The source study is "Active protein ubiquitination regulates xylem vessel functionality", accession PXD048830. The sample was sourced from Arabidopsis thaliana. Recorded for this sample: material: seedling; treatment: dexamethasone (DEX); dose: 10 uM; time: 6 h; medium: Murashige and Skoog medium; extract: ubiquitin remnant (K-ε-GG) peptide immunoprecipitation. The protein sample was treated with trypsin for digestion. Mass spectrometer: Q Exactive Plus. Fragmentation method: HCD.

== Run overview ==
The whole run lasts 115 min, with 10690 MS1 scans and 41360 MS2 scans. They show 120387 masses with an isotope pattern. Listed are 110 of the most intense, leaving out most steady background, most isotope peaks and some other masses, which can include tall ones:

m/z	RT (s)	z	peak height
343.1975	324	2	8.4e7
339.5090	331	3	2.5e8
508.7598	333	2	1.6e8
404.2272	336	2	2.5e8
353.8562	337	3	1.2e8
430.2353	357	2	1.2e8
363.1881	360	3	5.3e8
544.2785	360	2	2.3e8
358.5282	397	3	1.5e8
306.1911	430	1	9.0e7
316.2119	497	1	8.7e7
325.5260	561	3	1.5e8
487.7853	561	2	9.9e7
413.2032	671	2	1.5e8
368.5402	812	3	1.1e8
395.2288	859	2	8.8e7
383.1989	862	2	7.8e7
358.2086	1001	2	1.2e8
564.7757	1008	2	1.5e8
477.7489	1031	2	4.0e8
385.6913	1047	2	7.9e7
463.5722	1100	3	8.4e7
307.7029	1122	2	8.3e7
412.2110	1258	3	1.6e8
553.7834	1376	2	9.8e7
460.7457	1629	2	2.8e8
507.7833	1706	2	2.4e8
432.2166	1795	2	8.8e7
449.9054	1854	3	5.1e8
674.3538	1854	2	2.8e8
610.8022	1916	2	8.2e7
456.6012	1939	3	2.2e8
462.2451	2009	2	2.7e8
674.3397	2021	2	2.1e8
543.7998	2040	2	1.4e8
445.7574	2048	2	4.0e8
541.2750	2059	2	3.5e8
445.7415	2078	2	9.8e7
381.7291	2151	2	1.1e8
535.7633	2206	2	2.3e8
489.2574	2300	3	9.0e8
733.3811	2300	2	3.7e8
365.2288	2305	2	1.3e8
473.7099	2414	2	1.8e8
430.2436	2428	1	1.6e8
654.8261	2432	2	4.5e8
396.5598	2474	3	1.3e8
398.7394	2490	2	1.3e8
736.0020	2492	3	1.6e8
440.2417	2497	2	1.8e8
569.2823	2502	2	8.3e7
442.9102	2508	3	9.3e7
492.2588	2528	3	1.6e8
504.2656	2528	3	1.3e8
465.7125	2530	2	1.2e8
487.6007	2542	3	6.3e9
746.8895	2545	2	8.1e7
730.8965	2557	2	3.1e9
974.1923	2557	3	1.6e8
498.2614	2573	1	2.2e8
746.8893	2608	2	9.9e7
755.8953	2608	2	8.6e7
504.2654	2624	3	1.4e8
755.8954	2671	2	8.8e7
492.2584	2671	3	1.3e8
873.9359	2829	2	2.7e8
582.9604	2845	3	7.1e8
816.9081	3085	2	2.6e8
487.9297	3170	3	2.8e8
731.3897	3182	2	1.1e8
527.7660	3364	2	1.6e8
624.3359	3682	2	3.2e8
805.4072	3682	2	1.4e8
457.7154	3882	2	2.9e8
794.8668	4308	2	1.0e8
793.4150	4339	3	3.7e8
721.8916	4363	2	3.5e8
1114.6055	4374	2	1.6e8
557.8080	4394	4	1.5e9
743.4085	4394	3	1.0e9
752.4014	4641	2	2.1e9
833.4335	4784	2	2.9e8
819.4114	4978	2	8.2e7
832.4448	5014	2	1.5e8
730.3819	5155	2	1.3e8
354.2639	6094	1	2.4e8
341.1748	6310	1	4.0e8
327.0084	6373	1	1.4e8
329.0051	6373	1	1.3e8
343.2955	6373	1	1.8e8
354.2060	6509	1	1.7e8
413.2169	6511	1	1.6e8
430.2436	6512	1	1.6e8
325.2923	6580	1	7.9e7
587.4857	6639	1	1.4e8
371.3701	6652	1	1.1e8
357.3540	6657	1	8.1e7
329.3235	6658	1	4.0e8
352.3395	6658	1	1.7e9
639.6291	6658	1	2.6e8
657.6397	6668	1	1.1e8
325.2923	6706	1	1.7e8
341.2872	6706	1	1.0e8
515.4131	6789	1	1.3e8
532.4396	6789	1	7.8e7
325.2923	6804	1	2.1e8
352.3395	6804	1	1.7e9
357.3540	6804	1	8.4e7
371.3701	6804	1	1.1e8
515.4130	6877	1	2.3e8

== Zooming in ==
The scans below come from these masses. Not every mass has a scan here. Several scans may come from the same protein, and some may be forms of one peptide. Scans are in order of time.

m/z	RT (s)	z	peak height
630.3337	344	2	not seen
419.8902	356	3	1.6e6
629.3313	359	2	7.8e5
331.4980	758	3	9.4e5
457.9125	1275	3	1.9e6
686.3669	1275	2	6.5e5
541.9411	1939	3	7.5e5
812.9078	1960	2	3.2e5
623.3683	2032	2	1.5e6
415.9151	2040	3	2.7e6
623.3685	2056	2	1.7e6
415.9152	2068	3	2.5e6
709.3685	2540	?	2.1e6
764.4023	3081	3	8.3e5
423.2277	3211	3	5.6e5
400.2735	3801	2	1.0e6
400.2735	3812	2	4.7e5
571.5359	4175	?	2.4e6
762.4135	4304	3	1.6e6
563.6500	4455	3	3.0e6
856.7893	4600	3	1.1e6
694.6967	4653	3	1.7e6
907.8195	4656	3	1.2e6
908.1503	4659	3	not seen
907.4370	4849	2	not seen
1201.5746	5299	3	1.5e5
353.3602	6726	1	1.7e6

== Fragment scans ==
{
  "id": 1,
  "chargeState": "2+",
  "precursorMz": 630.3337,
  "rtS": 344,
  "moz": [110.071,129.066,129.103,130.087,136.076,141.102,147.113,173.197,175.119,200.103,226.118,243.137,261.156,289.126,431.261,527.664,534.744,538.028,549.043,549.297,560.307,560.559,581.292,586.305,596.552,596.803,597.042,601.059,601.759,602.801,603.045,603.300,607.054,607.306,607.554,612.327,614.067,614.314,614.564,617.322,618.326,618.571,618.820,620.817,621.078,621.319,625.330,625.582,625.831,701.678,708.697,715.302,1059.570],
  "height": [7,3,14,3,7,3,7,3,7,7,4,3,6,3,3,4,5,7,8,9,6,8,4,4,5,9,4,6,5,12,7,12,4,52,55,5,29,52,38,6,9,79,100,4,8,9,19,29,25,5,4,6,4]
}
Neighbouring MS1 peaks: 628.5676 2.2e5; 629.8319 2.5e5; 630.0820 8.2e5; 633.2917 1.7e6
Candidates, best first:
#1 GAAAK(+114.04)QGEGLNK selected as M+2 (85%)
Source protein: 26S proteasome regulatory subunit 8 homolog B (RPT6B, Q94BQ2)
Labelled peaks:
147.113  y1 +K
261.156  y2 +N
431.261  y4 +GL
560.307  y5 +E
617.322  y6 +G
129.066  b2 +GA
200.103  b3 +A
129.103  y1-H2O
130.087  y1-NH3
620.817  parent-NH3++
618.326  y6 M+1
621.319  parent-NH3++ M+1

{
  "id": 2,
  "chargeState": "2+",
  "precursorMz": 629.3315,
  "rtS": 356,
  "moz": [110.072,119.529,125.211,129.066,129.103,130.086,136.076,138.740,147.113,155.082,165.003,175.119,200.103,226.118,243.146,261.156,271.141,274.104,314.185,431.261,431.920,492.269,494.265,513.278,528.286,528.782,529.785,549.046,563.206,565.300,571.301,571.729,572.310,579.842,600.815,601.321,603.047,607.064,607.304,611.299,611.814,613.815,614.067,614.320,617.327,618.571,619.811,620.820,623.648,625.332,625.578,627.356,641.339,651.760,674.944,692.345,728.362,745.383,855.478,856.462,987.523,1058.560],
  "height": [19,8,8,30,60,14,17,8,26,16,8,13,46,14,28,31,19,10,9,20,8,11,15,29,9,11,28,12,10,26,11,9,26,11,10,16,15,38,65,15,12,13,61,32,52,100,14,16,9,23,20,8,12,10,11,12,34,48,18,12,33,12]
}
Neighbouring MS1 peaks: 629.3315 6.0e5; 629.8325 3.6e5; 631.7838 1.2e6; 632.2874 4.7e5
Candidates, best first:
#1 GAAAK(+114.04)QGEGLNK (99%)
Source protein: 26S proteasome regulatory subunit 8 homolog B (RPT6B, Q94BQ2)
Labelled peaks:
147.113  y1 +K
261.156  y2 +N
431.261  y4 +GL
617.327  y6 +GE
745.383  y7 +Q
987.523  y8 +K(+114.04)
494.265  y8++
1058.560  y9 +A
529.785  y9++
565.300  y10++ +A
600.815  y11++ +A
129.066  b2 +GA
200.103  b3 +A
271.141  b4 +A
513.278  b5 +K(+114.04)
641.339  b6 +Q
129.103  y1-H2O
130.086  y1-NH3
243.146  y2-H2O
728.362  y7-NH3
620.820  parent-NH3++

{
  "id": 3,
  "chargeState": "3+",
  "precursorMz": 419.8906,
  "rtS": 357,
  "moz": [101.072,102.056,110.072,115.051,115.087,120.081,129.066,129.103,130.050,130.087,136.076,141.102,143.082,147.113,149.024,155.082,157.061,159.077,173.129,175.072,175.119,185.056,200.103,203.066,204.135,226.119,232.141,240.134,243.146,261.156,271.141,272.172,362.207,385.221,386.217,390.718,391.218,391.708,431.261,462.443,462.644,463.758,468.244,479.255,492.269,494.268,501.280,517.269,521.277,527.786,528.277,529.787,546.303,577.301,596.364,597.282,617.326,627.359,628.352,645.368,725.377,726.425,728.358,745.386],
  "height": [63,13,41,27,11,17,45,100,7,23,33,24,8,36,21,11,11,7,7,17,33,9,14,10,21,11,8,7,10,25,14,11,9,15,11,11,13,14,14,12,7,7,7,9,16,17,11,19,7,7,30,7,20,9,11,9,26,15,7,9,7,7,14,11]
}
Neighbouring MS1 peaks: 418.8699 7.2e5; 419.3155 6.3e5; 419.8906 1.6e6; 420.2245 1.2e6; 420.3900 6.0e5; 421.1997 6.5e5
The same neutral mass as scan 2, at another charge and at about the same time. The peaks in common include scan 2's b4, y1, y2, y4, y6, y7, y8++ and y9++.
Candidates, best first:
#1 GAAAK(+114.04)QGEGLNK (99%)
Source protein: 26S proteasome regulatory subunit 8 homolog B (RPT6B, Q94BQ2)
Labelled peaks:
147.113  y1 +K
261.156  y2 +N
431.261  y4 +GL
617.326  y6 +GE
745.386  y7 +Q
494.268  y8++ +K(+114.04)
529.787  y9++ +A
129.066  b2 +GA
200.103  b3 +A
271.141  b4 +A
129.103  y1-H2O
130.087  y1-NH3
243.146  y2-H2O
728.358  y7-NH3
101.072  a2
385.221  internal AAK(+114.04)
102.056  Imm-E

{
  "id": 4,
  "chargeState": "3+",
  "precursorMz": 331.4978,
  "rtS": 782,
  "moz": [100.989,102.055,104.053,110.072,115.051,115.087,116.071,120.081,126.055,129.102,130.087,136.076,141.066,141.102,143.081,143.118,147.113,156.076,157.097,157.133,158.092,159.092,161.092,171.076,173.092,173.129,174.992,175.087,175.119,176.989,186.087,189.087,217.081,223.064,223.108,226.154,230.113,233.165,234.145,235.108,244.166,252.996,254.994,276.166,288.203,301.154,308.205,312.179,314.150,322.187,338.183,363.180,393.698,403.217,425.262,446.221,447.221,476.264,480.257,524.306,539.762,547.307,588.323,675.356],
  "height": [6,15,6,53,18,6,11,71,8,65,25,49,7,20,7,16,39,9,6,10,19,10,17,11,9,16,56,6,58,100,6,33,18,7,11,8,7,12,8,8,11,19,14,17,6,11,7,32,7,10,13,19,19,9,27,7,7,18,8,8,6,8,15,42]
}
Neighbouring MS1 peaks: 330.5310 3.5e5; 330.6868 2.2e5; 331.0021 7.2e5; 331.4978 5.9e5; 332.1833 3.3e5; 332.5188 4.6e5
Candidates, best first:
#1 TSESYLHR (99%)
Source protein: DEAD-box ATP-dependent RNA helicase 12 (RH12, Q9M2E0) (or a close relative)
Labelled peaks:
175.119  y1 +R
312.179  y2 +H
425.262  y3 +L
588.323  y4 +Y
675.356  y5 +S
338.183  y5++
446.221  y7++ +SE
189.087  b2 +TS
158.092  y1-NH3
393.698  y6-H2O++
171.076  b2-H2O
161.092  a2
102.055  Imm-E
110.072  Imm-H
136.076  Imm-Y

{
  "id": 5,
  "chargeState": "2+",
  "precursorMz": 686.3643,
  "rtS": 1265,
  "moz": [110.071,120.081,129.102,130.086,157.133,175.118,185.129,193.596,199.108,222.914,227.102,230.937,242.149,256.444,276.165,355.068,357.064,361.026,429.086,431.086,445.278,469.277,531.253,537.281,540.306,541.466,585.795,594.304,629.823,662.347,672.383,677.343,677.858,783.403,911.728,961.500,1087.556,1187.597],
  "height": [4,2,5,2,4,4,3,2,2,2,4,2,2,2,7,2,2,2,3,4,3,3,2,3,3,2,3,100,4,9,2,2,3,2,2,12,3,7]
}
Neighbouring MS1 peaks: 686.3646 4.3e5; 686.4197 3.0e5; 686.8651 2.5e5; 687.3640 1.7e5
Candidates, best first:
#1 LAPEGK(+114.04)GSIETR (85%)
Source protein: Receptor protein kinase TMK1 (TMK1, P43298)
Labelled peaks:
175.118  y1 +R
276.165  y2 +T
662.347  y6
961.500  y8 +GK(+114.04)
1187.597  y10 +PE
594.304  y10++
629.823  y11++ +A
185.129  b2 +LA
585.795  y10-NH3++
157.133  a2
677.858  parent-NH3++
199.108  internal PE-CO
227.102  internal PE

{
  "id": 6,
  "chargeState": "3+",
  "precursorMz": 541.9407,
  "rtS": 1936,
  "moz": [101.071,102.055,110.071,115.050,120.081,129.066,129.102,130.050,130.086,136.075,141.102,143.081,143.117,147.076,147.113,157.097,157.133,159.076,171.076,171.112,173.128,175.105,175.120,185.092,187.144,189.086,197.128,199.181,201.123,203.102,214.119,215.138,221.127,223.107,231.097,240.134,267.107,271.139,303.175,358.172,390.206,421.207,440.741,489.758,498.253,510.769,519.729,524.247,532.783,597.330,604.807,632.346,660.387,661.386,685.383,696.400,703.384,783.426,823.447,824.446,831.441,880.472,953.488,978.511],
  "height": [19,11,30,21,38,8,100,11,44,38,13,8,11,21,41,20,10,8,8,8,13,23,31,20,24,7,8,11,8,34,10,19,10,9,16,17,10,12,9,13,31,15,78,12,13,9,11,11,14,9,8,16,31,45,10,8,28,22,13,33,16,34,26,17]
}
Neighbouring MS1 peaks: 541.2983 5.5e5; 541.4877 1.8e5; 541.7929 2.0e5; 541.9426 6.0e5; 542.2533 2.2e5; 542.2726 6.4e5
Candidates, best first:
#1 GGSTITEFQAK(+114.04)SGAR (99%)
Source protein: Protein BTR1 (BTR1, Q9LZ82)
Labelled peaks:
175.120  y1 +R
303.175  y3 +GA
390.206  y4 +S
632.346  y5 +K(+114.04)
703.384  y6 +A
831.441  y7 +Q
978.511  y8 +F
489.758  y8++
604.807  y10++ +TE
115.050  b2 +GG
101.071  Imm-Q
102.055  Imm-E
120.081  Imm-F

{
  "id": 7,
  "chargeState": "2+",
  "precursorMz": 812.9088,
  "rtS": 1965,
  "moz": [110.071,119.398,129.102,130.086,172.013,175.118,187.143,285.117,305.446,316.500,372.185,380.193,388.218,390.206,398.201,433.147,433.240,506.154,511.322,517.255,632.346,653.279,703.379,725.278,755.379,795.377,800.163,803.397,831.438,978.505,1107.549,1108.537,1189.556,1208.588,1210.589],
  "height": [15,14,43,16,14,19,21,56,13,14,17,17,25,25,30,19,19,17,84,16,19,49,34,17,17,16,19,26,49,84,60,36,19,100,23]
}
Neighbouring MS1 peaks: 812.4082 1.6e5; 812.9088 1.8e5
Candidates, best first:
#1 GGSTITEFQAK(+114.04)SGAR selected as M+1 (99%)
Source protein: Protein BTR1 (BTR1, Q9LZ82)
Labelled peaks:
175.118  y1 +R
390.206  y4 +SGA
632.346  y5 +K(+114.04)
703.379  y6 +A
831.438  y7 +Q
978.505  y8 +F
1107.549  y9 +E
1208.588  y10 +T
755.379  y13++ +STI
517.255  b6
285.117  b4-H2O
398.201  b5-H2O
803.397  parent-H2O++

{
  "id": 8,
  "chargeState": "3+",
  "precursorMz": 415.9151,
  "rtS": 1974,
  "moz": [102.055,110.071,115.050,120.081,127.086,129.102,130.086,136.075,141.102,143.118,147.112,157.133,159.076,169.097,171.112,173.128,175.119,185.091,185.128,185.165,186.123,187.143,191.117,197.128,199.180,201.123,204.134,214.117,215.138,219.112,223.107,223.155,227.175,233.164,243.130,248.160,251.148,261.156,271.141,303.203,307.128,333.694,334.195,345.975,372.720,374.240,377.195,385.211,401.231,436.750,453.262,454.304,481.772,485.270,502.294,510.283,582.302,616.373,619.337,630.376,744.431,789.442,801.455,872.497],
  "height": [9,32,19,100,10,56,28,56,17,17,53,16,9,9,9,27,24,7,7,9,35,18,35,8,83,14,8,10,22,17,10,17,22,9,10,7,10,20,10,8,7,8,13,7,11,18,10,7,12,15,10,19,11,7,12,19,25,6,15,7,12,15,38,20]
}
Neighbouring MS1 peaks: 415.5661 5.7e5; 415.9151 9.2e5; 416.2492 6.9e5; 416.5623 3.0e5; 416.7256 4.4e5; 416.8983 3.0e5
Candidates, best first:
#1 KSGKTK(+114.04)AGINK (45%)
#2 K(+114.04)SGKTKAGINK (20%)
#3 KSGK(+114.04)TKAGINK (5%)
Source protein: Ankyrin repeat domain-containing protein (At1g11740, A0A178WN86), if the peptide is right
Labelled peaks for the first candidate:
147.112  y1 +K
261.156  y2 +N
374.240  y3 +I
502.294  b5
744.431  b6 +K(+114.04)
372.720  b6++
872.497  b8 +AG
436.750  b8++
129.102  y1-H2O
130.086  y1-NH3
485.270  b5-NH3

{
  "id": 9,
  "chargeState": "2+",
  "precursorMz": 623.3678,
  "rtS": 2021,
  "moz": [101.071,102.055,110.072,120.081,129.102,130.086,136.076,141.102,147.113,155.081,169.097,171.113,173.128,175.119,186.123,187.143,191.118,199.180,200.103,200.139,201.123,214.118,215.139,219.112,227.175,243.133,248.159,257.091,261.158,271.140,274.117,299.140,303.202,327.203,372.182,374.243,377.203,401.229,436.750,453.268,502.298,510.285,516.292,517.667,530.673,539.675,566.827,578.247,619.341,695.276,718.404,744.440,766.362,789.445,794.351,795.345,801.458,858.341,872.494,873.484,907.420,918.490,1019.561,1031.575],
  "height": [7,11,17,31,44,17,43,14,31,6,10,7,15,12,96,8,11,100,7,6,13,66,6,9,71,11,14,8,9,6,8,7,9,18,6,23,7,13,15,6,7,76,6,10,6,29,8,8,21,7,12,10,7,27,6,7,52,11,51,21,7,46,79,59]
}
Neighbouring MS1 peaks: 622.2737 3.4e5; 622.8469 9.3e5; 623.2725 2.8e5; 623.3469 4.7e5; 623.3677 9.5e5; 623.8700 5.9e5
Candidates, best first:
#1 K(+114.04)SGKTKAGINK (70%)
#2 KSGKTK(+114.04)AGINK (15%)
Source protein: Ankyrin repeat domain-containing protein (At1g11740, A0A178WN86)
Labelled peaks for the first candidate:
147.113  y1 +K
261.158  y2 +N
374.243  y3 +I
502.298  y5 +AG
744.440  b6
872.494  b8 +AG
436.750  b8++
129.102  y1-H2O
130.086  y1-NH3

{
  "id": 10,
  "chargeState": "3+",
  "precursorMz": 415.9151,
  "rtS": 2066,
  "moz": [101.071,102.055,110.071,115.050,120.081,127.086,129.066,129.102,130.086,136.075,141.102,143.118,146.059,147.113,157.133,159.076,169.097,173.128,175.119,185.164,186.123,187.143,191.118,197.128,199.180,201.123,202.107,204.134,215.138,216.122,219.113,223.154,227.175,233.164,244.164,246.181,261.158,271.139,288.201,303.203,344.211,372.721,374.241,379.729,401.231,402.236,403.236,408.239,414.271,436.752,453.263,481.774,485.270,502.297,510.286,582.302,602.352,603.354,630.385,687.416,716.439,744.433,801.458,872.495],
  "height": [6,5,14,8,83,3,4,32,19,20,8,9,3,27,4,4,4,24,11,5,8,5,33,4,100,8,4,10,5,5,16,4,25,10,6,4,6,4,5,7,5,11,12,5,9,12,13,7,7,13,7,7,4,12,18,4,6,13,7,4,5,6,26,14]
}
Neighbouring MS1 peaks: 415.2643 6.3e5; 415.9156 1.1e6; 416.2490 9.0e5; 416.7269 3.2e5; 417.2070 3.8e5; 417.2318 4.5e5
Candidates, best first:
#1 K(+114.04)SGKTKAGINK (75%)
#2 KSGKTK(+114.04)AGINK (15%)
#3 KSGK(+114.04)TKAGINK (10%)
Source protein: Ankyrin repeat domain-containing protein (At1g11740, A0A178WN86)
Labelled peaks for the first candidate:
147.113  y1 +K
261.158  y2 +N
374.241  y3 +I
502.297  y5 +AG
630.385  y6 +K
744.433  b6
372.721  b6++
408.239  b7++ +A
872.495  b8 +G
436.752  b8++
129.102  y1-H2O
130.086  y1-NH3
485.270  y5-NH3
716.439  a6

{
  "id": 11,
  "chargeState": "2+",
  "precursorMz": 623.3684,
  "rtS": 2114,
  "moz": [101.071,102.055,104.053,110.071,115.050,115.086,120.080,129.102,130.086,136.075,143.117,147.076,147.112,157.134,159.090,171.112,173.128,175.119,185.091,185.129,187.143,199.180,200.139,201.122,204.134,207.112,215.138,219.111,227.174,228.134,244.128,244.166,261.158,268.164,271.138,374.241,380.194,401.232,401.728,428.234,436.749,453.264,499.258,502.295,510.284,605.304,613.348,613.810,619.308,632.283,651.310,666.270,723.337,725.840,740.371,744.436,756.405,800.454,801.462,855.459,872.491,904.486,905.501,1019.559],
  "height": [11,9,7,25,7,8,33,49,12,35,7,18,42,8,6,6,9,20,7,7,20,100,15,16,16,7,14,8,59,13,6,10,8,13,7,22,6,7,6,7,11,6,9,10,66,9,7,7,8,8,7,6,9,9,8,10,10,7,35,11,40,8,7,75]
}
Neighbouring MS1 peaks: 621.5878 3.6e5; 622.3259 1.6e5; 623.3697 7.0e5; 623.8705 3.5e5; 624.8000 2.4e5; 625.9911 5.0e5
Candidates, best first:
#1 KSGKTK(+114.04)AGINK (50%)
#2 K(+114.04)SGKTKAGINK (40%)
#3 KSGK(+114.04)TKAGINK (10%)
Source protein: Ankyrin repeat domain-containing protein (At1g11740, A0A178WN86)
Labelled peaks for the first candidate:
147.112  y1 +K
261.158  y2 +N
374.241  y3 +I
502.295  b5
744.436  b6 +K(+114.04)
872.491  b8 +AG
436.749  b8++
129.102  y1-H2O
130.086  y1-NH3
244.128  y2-NH3
855.459  b8-NH3
428.234  b8-NH3++

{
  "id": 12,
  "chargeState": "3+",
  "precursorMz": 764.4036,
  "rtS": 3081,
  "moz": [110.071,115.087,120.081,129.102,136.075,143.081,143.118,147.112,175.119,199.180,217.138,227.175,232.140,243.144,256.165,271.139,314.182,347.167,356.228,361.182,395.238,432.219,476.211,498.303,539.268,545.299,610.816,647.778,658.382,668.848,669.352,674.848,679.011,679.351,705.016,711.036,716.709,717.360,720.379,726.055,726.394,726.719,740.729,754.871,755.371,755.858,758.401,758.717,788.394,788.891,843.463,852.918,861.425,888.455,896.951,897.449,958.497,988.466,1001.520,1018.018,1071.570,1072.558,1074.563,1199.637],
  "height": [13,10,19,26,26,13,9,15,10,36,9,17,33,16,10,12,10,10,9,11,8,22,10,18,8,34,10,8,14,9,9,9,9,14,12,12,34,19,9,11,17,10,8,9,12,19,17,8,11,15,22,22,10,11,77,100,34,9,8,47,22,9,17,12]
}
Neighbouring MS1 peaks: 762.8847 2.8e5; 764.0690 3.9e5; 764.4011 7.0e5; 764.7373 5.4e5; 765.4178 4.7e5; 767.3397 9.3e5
Candidates, best first: no reliable match

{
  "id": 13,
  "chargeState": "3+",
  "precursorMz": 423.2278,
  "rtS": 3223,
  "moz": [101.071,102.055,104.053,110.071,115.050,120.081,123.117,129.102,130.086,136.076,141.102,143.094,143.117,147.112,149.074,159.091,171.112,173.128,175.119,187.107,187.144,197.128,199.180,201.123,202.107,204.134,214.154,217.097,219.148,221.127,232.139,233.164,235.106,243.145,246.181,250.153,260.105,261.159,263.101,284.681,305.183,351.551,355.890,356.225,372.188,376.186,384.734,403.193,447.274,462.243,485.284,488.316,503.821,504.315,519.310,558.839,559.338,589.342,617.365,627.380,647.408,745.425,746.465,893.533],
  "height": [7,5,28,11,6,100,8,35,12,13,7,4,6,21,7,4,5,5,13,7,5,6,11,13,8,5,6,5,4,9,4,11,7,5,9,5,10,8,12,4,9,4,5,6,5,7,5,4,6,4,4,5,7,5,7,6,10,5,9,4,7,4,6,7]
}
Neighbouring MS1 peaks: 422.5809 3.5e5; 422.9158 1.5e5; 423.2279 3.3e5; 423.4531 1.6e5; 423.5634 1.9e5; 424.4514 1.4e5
Candidates, best first:
#1 FDIFQEK(+114.04)VK (95%)
Source protein: H15 domain-containing protein (C24_LOCUS13037, A0A5S9XER3)
Labelled peaks:
147.112  y1 +K
246.181  y2 +V
488.316  y3 +K(+114.04)
617.365  y4 +E
745.425  y5 +Q
263.101  b2 +FD
376.186  b3 +I
129.102  y1-H2O
130.086  y1-NH3
235.106  a2
101.071  Imm-Q
102.055  Imm-E
120.081  Imm-F

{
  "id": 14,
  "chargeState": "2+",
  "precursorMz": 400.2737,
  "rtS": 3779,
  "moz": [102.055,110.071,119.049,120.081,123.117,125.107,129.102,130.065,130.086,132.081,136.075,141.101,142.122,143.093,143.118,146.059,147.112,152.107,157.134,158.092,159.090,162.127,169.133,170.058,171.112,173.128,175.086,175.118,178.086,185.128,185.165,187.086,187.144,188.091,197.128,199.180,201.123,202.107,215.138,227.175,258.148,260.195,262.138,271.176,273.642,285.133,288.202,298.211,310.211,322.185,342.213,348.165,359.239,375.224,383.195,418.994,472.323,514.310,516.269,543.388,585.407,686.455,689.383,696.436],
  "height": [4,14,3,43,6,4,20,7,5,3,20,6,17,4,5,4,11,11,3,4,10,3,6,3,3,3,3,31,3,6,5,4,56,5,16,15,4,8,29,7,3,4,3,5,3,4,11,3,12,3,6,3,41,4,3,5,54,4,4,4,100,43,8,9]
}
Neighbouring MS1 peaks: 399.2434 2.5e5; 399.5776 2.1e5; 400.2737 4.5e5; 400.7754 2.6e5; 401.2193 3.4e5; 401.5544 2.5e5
Candidates, best first:
#1 LTLIALR (98%)
Source protein: hypothetical protein (AT9943_LOCUS17567, A0A7G2F3G0)
Labelled peaks:
175.118  y1 +R
288.202  y2 +L
359.239  y3 +A
472.323  y4 +I
585.407  y5 +L
686.455  y6 +T
215.138  b2 +LT
158.092  y1-NH3
271.176  y2-NH3
342.213  y3-NH3
197.128  b2-H2O
310.211  b3-H2O
187.144  a2
157.134  internal IA-CO
185.128  internal IA
199.180  internal LI-CO
227.175  internal LI
298.211  internal LIA

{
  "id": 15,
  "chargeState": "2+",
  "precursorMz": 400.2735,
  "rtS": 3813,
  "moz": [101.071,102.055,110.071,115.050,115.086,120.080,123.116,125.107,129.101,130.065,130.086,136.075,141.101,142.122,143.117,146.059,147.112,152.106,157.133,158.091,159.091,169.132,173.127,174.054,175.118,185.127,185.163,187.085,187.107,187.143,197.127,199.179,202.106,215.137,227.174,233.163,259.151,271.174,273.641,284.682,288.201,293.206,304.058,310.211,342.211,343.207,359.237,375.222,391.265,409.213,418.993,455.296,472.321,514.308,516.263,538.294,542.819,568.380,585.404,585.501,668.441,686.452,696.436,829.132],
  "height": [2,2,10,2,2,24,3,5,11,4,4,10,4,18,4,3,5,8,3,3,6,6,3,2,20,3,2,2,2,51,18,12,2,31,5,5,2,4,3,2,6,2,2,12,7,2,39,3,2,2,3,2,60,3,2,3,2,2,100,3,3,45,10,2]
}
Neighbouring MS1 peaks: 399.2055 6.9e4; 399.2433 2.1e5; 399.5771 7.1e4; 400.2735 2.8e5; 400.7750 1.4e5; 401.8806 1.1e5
The same precursor as scan 14. The peaks in common include that scan's b2, y1, y2, y3, y4, y5 and y6.
Candidates, best first:
#1 LTLIALR (98%)
Source protein: hypothetical protein (AT9943_LOCUS17567, A0A7G2F3G0)
Labelled peaks:
175.118  y1 +R
288.201  y2 +L
359.237  y3 +A
472.321  y4 +I
585.404  y5 +L
293.206  y5++
686.452  y6 +T
215.137  b2 +LT
158.091  y1-NH3
271.174  y2-NH3
342.211  y3-NH3
455.296  y4-NH3
568.380  y5-NH3
668.441  y6-H2O
197.127  b2-H2O
310.211  b3-H2O
187.143  a2
391.265  parent-H2O++
157.133  internal IA-CO
185.127  internal IA
199.179  internal LI-CO
227.174  internal LI

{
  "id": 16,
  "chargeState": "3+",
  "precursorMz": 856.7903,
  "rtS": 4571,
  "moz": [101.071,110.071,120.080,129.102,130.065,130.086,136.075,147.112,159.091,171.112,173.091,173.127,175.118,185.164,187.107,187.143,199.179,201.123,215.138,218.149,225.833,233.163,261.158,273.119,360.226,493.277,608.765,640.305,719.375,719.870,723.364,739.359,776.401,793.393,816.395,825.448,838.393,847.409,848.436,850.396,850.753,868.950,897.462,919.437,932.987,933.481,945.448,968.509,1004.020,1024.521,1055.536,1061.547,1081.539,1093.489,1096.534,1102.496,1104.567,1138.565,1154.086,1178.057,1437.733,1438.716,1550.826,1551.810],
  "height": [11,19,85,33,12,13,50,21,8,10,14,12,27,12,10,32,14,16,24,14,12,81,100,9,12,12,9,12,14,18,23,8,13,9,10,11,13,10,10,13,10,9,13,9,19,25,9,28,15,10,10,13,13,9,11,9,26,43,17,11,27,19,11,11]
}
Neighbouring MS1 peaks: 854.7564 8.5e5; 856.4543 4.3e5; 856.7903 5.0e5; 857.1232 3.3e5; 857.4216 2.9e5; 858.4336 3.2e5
Candidates, best first:
#1 FLVSNAAAGSVIGK(+114.04)GGSTITEFQAK selected as M+1 (95%)
Source protein: Protein BTR1 (BTR1, Q9LZ82)
Labelled peaks:
147.112  y1 +K
218.149  y2 +A
493.277  y4 +FQ
723.364  y6 +TE
1024.521  y9 +STI
1081.539  y10 +G
1138.565  y11 +G
1437.733  y13 +GK(+114.04)
719.375  y13++
1550.826  y14 +I
825.448  y15++ +V
868.950  y16++ +S
897.462  y17++ +G
932.987  y18++ +A
968.509  y19++ +A
1004.020  y20++ +A
1104.567  y22++ +SN
1154.086  y23++ +V
261.158  b2 +FL
360.226  b3 +V
129.102  y1-H2O
130.086  y1-NH3
201.123  y2-NH3
233.163  a2
171.112  internal IG
187.107  internal VS
187.143  internal TI-CO
215.138  internal TI
273.119  internal SNA
101.071  Imm-Q
120.080  Imm-F
933.481  y18++ M+1

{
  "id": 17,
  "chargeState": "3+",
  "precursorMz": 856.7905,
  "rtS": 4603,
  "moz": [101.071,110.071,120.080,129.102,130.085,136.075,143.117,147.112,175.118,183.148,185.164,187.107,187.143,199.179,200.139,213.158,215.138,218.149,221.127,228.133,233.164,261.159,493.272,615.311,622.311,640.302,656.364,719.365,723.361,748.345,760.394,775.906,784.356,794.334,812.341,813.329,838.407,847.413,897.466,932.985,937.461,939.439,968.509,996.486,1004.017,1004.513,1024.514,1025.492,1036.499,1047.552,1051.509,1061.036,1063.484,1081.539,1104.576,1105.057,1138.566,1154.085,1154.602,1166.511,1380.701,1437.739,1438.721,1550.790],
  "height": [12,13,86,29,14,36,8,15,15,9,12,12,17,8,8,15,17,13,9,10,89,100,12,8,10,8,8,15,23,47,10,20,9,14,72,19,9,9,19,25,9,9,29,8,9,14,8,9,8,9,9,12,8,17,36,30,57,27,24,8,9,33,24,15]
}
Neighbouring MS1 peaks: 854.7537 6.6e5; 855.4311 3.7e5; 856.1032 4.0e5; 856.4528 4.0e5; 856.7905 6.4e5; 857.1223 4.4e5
Candidates, best first:
#1 FLVSNAAAGSVIGK(+114.04)GGSTITEFQAK selected as M+1 (98%)
Source protein: Protein BTR1 (BTR1, Q9LZ82)
Labelled peaks:
147.112  y1 +K
218.149  y2 +A
493.272  y4 +FQ
622.311  y5 +E
723.361  y6 +T
1024.514  y9 +STI
1081.539  y10 +G
1138.566  y11 +G
1380.701  y12 +K(+114.04)
1437.739  y13 +G
719.365  y13++
1550.790  y14 +I
775.906  y14++
897.466  y17++ +GSV
932.985  y18++ +A
968.509  y19++ +A
1004.017  y20++ +A
1061.036  y21++ +N
1104.576  y22++ +S
1154.085  y23++ +V
261.159  b2 +FL
129.102  y1-H2O
130.085  y1-NH3
200.139  y2-H2O
615.311  b6-NH3
233.164  a2
185.164  internal LV-CO
187.107  internal VS
187.143  internal TI-CO
213.158  internal LV
215.138  internal TI
101.071  Imm-Q
120.080  Imm-F
1004.513  y20++ M+1

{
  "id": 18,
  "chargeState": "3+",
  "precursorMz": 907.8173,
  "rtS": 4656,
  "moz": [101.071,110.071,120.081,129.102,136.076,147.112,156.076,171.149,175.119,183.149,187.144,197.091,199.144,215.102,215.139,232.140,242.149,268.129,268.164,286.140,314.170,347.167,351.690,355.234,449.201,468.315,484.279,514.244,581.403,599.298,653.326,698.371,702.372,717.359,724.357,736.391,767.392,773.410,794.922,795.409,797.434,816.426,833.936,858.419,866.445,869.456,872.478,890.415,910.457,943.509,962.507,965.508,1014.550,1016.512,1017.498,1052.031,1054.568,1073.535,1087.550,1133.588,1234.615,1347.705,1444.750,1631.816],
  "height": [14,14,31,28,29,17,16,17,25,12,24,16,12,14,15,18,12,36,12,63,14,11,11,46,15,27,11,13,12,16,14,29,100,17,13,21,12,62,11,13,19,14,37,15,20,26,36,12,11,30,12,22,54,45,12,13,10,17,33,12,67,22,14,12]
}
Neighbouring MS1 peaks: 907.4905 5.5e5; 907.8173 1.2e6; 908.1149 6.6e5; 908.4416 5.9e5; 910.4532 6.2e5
Candidates, best first:
#1 VVDPSSIVSVAPVGGENVAAVAPGMK(+114.04)R selected as M+1 (90%)
Source protein: H15 domain-containing protein (C24_LOCUS13037, A0A5S9XER3)
Labelled peaks:
175.119  y1 +R
702.372  y5
351.690  y5++
773.410  y6 +A
872.478  y7 +V
943.509  y8 +A
1014.550  y9 +A
833.936  y16++
869.456  y17++ +A
962.507  y19++ +SV
199.144  b2 +VV
314.170  b3 +D
698.371  b7
797.434  b8 +V
1054.568  b11 +SVA
171.149  a2
242.149  internal VAA
268.164  internal VAP
484.279  internal PSSIV

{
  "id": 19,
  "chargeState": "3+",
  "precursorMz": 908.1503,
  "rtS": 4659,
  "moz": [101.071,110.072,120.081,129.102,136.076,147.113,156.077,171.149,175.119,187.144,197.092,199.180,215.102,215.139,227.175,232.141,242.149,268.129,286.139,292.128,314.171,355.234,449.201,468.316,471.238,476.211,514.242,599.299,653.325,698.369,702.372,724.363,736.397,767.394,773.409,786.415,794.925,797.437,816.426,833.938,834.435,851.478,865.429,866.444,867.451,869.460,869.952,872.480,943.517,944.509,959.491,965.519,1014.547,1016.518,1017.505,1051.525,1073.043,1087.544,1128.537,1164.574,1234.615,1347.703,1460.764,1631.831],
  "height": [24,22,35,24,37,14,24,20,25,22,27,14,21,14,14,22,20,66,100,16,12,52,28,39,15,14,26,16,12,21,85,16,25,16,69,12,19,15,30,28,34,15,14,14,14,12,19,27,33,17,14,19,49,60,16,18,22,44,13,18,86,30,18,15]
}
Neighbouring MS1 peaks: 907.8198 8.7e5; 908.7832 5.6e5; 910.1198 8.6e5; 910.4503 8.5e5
Candidates, best first:
#1 VVDPSSIVSVAPVGGENVAAVAPGMK(+114.04)R selected as M+2 (75%)
#2 VVDPSSIVSVAPVGGEN(+0.98)VAAVAPGMK(+114.04)R selected as M+1 (10%)
Source protein: H15 domain-containing protein (C24_LOCUS13037, A0A5S9XER3)
Labelled peaks for the first candidate:
175.119  y1 +R
702.372  y5
773.409  y6 +A
872.480  y7 +V
943.517  y8 +A
1014.547  y9 +A
833.938  y16++
869.460  y17++ +A
314.171  b3 +VVD
698.369  b7
797.437  b8 +V
965.519  b10-H2O
171.149  a2
242.149  internal VAA
834.435  y16++ M+1

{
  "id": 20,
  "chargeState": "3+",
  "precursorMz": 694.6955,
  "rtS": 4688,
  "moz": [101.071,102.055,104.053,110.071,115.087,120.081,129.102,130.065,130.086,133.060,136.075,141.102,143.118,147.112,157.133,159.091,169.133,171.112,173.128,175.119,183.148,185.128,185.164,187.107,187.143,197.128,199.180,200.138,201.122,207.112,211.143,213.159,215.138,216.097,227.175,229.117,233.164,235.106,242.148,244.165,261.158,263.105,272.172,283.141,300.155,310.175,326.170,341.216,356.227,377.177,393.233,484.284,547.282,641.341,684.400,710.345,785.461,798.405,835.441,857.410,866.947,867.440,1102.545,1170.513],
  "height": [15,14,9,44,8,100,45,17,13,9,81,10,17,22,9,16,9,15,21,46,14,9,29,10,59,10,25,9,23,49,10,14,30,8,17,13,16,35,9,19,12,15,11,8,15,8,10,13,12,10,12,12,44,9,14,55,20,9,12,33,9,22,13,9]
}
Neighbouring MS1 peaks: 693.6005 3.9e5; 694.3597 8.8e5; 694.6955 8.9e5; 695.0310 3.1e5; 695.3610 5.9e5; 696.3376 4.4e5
Candidates, best first:
#1 AGIK(+114.04)ISPLDNTFYGLSDR selected as M+1 (90%)
Source protein: Protein BTR1 (BTR1, Q9LZ82)
Labelled peaks:
175.119  y1 +R
377.177  y3 +SD
547.282  y5 +GL
710.345  y6 +Y
857.410  y7 +F
242.148  b3 +AGI
484.284  b4 +K(+114.04)
684.400  b6 +IS
1170.513  y10-NH3
101.071  a2
326.170  internal PLD
120.081  Imm-F
136.075  Imm-Y

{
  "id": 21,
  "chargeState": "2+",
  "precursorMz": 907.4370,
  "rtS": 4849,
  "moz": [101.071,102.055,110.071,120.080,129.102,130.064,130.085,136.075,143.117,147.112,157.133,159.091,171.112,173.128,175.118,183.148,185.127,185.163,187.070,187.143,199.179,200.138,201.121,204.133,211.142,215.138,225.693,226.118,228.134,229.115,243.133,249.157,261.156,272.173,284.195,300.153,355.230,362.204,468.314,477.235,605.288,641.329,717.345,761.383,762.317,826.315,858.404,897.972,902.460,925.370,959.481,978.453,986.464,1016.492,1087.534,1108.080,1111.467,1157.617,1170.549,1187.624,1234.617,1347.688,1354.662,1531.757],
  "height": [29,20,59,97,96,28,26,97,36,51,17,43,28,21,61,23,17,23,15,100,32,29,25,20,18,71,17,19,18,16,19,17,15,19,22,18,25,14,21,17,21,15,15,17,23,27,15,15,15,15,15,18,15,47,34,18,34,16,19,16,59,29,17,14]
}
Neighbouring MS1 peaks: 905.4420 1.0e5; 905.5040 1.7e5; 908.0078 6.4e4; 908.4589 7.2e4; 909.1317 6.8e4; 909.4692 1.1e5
Candidates, best first:
#1 IIAEYIWVGGSGM(+15.99)DMR (15%)
#2 IIAEYIWVGGSGMDM(+15.99)R (10%)
Source protein: Glutamine synthetase cytosolic isozyme 1-2 (GLN1-2, Q8LCE1) (or a close relative), if the peptide is right
Labelled peaks for the first candidate:
175.118  y1 +R
826.315  y8
925.370  y9 +V
1111.467  y10 +W
762.317  y8-CH4SO
199.179  a2
102.055  Imm-E
136.075  Imm-Y
159.091  Imm-W

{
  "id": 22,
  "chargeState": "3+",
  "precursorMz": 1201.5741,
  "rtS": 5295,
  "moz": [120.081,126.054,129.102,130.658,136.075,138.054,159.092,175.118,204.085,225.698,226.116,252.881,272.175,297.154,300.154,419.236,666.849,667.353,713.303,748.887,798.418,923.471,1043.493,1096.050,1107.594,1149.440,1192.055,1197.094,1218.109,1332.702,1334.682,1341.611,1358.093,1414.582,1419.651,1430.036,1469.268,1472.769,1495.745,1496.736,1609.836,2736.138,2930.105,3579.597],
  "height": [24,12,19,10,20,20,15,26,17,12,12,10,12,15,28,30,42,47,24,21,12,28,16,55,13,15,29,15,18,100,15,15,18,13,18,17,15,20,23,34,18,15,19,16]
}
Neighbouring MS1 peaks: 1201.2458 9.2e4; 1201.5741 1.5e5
Candidates, best first:
#1 WNYDGSSTGQAPGQDSEVILYPQAIFK(+114.04)DPFR selected as M+2 (35%)
#2 WNYDGSSTGQAPGQ(+0.98)DSEVILYPQAIFK(+114.04)DPFR selected as M+1 (20%)
Source protein: Glutamine synthetase cytosolic isozyme 1-2 (GLN1-2, Q8LCE1), if the peptide is right
Labelled peaks for the first candidate:
175.118  y1 +R
419.236  y3 +PF
923.471  y6 +FK(+114.04)D
1107.594  y8 +AI
1332.702  y10 +PQ
666.849  y10++
1495.745  y11 +Y
1149.440  b11-H2O
226.116  internal APG
297.154  internal QAP
120.081  Imm-F
136.075  Imm-Y
159.092  Imm-W
667.353  y10++ M+1
1496.736  y11 M+1

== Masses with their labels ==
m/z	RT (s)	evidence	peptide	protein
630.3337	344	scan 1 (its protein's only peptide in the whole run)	GAAAK(+114.04)QGEGLNK selected as M+2	RPT6B (rests on one peptide)
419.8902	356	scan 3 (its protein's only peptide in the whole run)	GAAAK(+114.04)QGEGLNK	RPT6B (rests on one peptide)
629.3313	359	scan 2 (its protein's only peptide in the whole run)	GAAAK(+114.04)QGEGLNK	RPT6B (rests on one peptide)
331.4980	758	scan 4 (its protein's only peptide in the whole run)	TSESYLHR	RH12 (or a close relative) (rests on one peptide)
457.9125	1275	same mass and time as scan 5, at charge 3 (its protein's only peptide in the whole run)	LAPEGK(+114.04)GSIETR	TMK1 (rests on one peptide)
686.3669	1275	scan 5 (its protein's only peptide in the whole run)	LAPEGK(+114.04)GSIETR	TMK1 (rests on one peptide)
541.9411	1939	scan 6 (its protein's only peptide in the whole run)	GGSTITEFQAK(+114.04)SGAR	BTR1 (rests on one peptide)
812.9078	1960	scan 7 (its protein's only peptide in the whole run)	GGSTITEFQAK(+114.04)SGAR selected as M+1	BTR1 (rests on one peptide)
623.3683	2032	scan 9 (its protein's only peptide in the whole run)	K(+114.04)SGKTKAGINK (site uncertain)	Ankyrin repeat domain-containing protein (A0A178WN86) (rests on one peptide)
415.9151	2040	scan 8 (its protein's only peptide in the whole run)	KSGKTK(+114.04)AGINK (only a guess)	Ankyrin repeat domain-containing protein (A0A178WN86), if the peptide is right (rests on one peptide)
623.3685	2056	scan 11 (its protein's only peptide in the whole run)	KSGKTK(+114.04)AGINK (site uncertain)	Ankyrin repeat domain-containing protein (A0A178WN86) (rests on one peptide)
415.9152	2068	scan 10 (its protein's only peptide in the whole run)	K(+114.04)SGKTKAGINK (site uncertain)	Ankyrin repeat domain-containing protein (A0A178WN86) (rests on one peptide)
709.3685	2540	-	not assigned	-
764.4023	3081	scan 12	not assigned	-
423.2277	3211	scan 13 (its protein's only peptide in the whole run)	FDIFQEK(+114.04)VK	H15 domain-containing protein (A0A5S9XER3) (rests on one peptide)
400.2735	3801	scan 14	LTLIALR	hypothetical protein (A0A7G2F3G0)
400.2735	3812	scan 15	LTLIALR	hypothetical protein (A0A7G2F3G0)
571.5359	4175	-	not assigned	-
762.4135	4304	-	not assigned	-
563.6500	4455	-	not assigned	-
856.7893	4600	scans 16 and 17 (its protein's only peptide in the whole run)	FLVSNAAAGSVIGK(+114.04)GGSTITEFQAK selected as M+1	BTR1 (rests on one peptide)
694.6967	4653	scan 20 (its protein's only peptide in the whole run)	AGIK(+114.04)ISPLDNTFYGLSDR selected as M+1	BTR1 (rests on one peptide)
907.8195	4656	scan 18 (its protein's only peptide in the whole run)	VVDPSSIVSVAPVGGENVAAVAPGMK(+114.04)R selected as M+1	H15 domain-containing protein (A0A5S9XER3) (rests on one peptide)
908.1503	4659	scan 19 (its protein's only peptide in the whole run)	VVDPSSIVSVAPVGGENVAAVAPGMK(+114.04)R selected as M+2 (uncertain)	H15 domain-containing protein (A0A5S9XER3) (rests on one peptide)
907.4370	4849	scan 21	IIAEYIWVGGSGM(+15.99)DMR (only a guess)	GLN1-2 (or a close relative), if the peptide is right
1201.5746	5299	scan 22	WNYDGSSTGQAPGQDSEVILYPQAIFK(+114.04)DPFR selected as M+2 (only a guess)	GLN1-2, if the peptide is right
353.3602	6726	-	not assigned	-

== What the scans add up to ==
- Scans 6, 7, 16, 17 and 20: 3 peptides of Protein BTR1 (BTR1, Q9LZ82). These scans cover residues 39-67 and 152-169 of its 313 residues.
- Scans 13, 18 and 19: 2 peptides of H15 domain-containing protein (C24_LOCUS13037, A0A5S9XER3). These scans cover residues 306-332 and 383-391 of its 480 residues.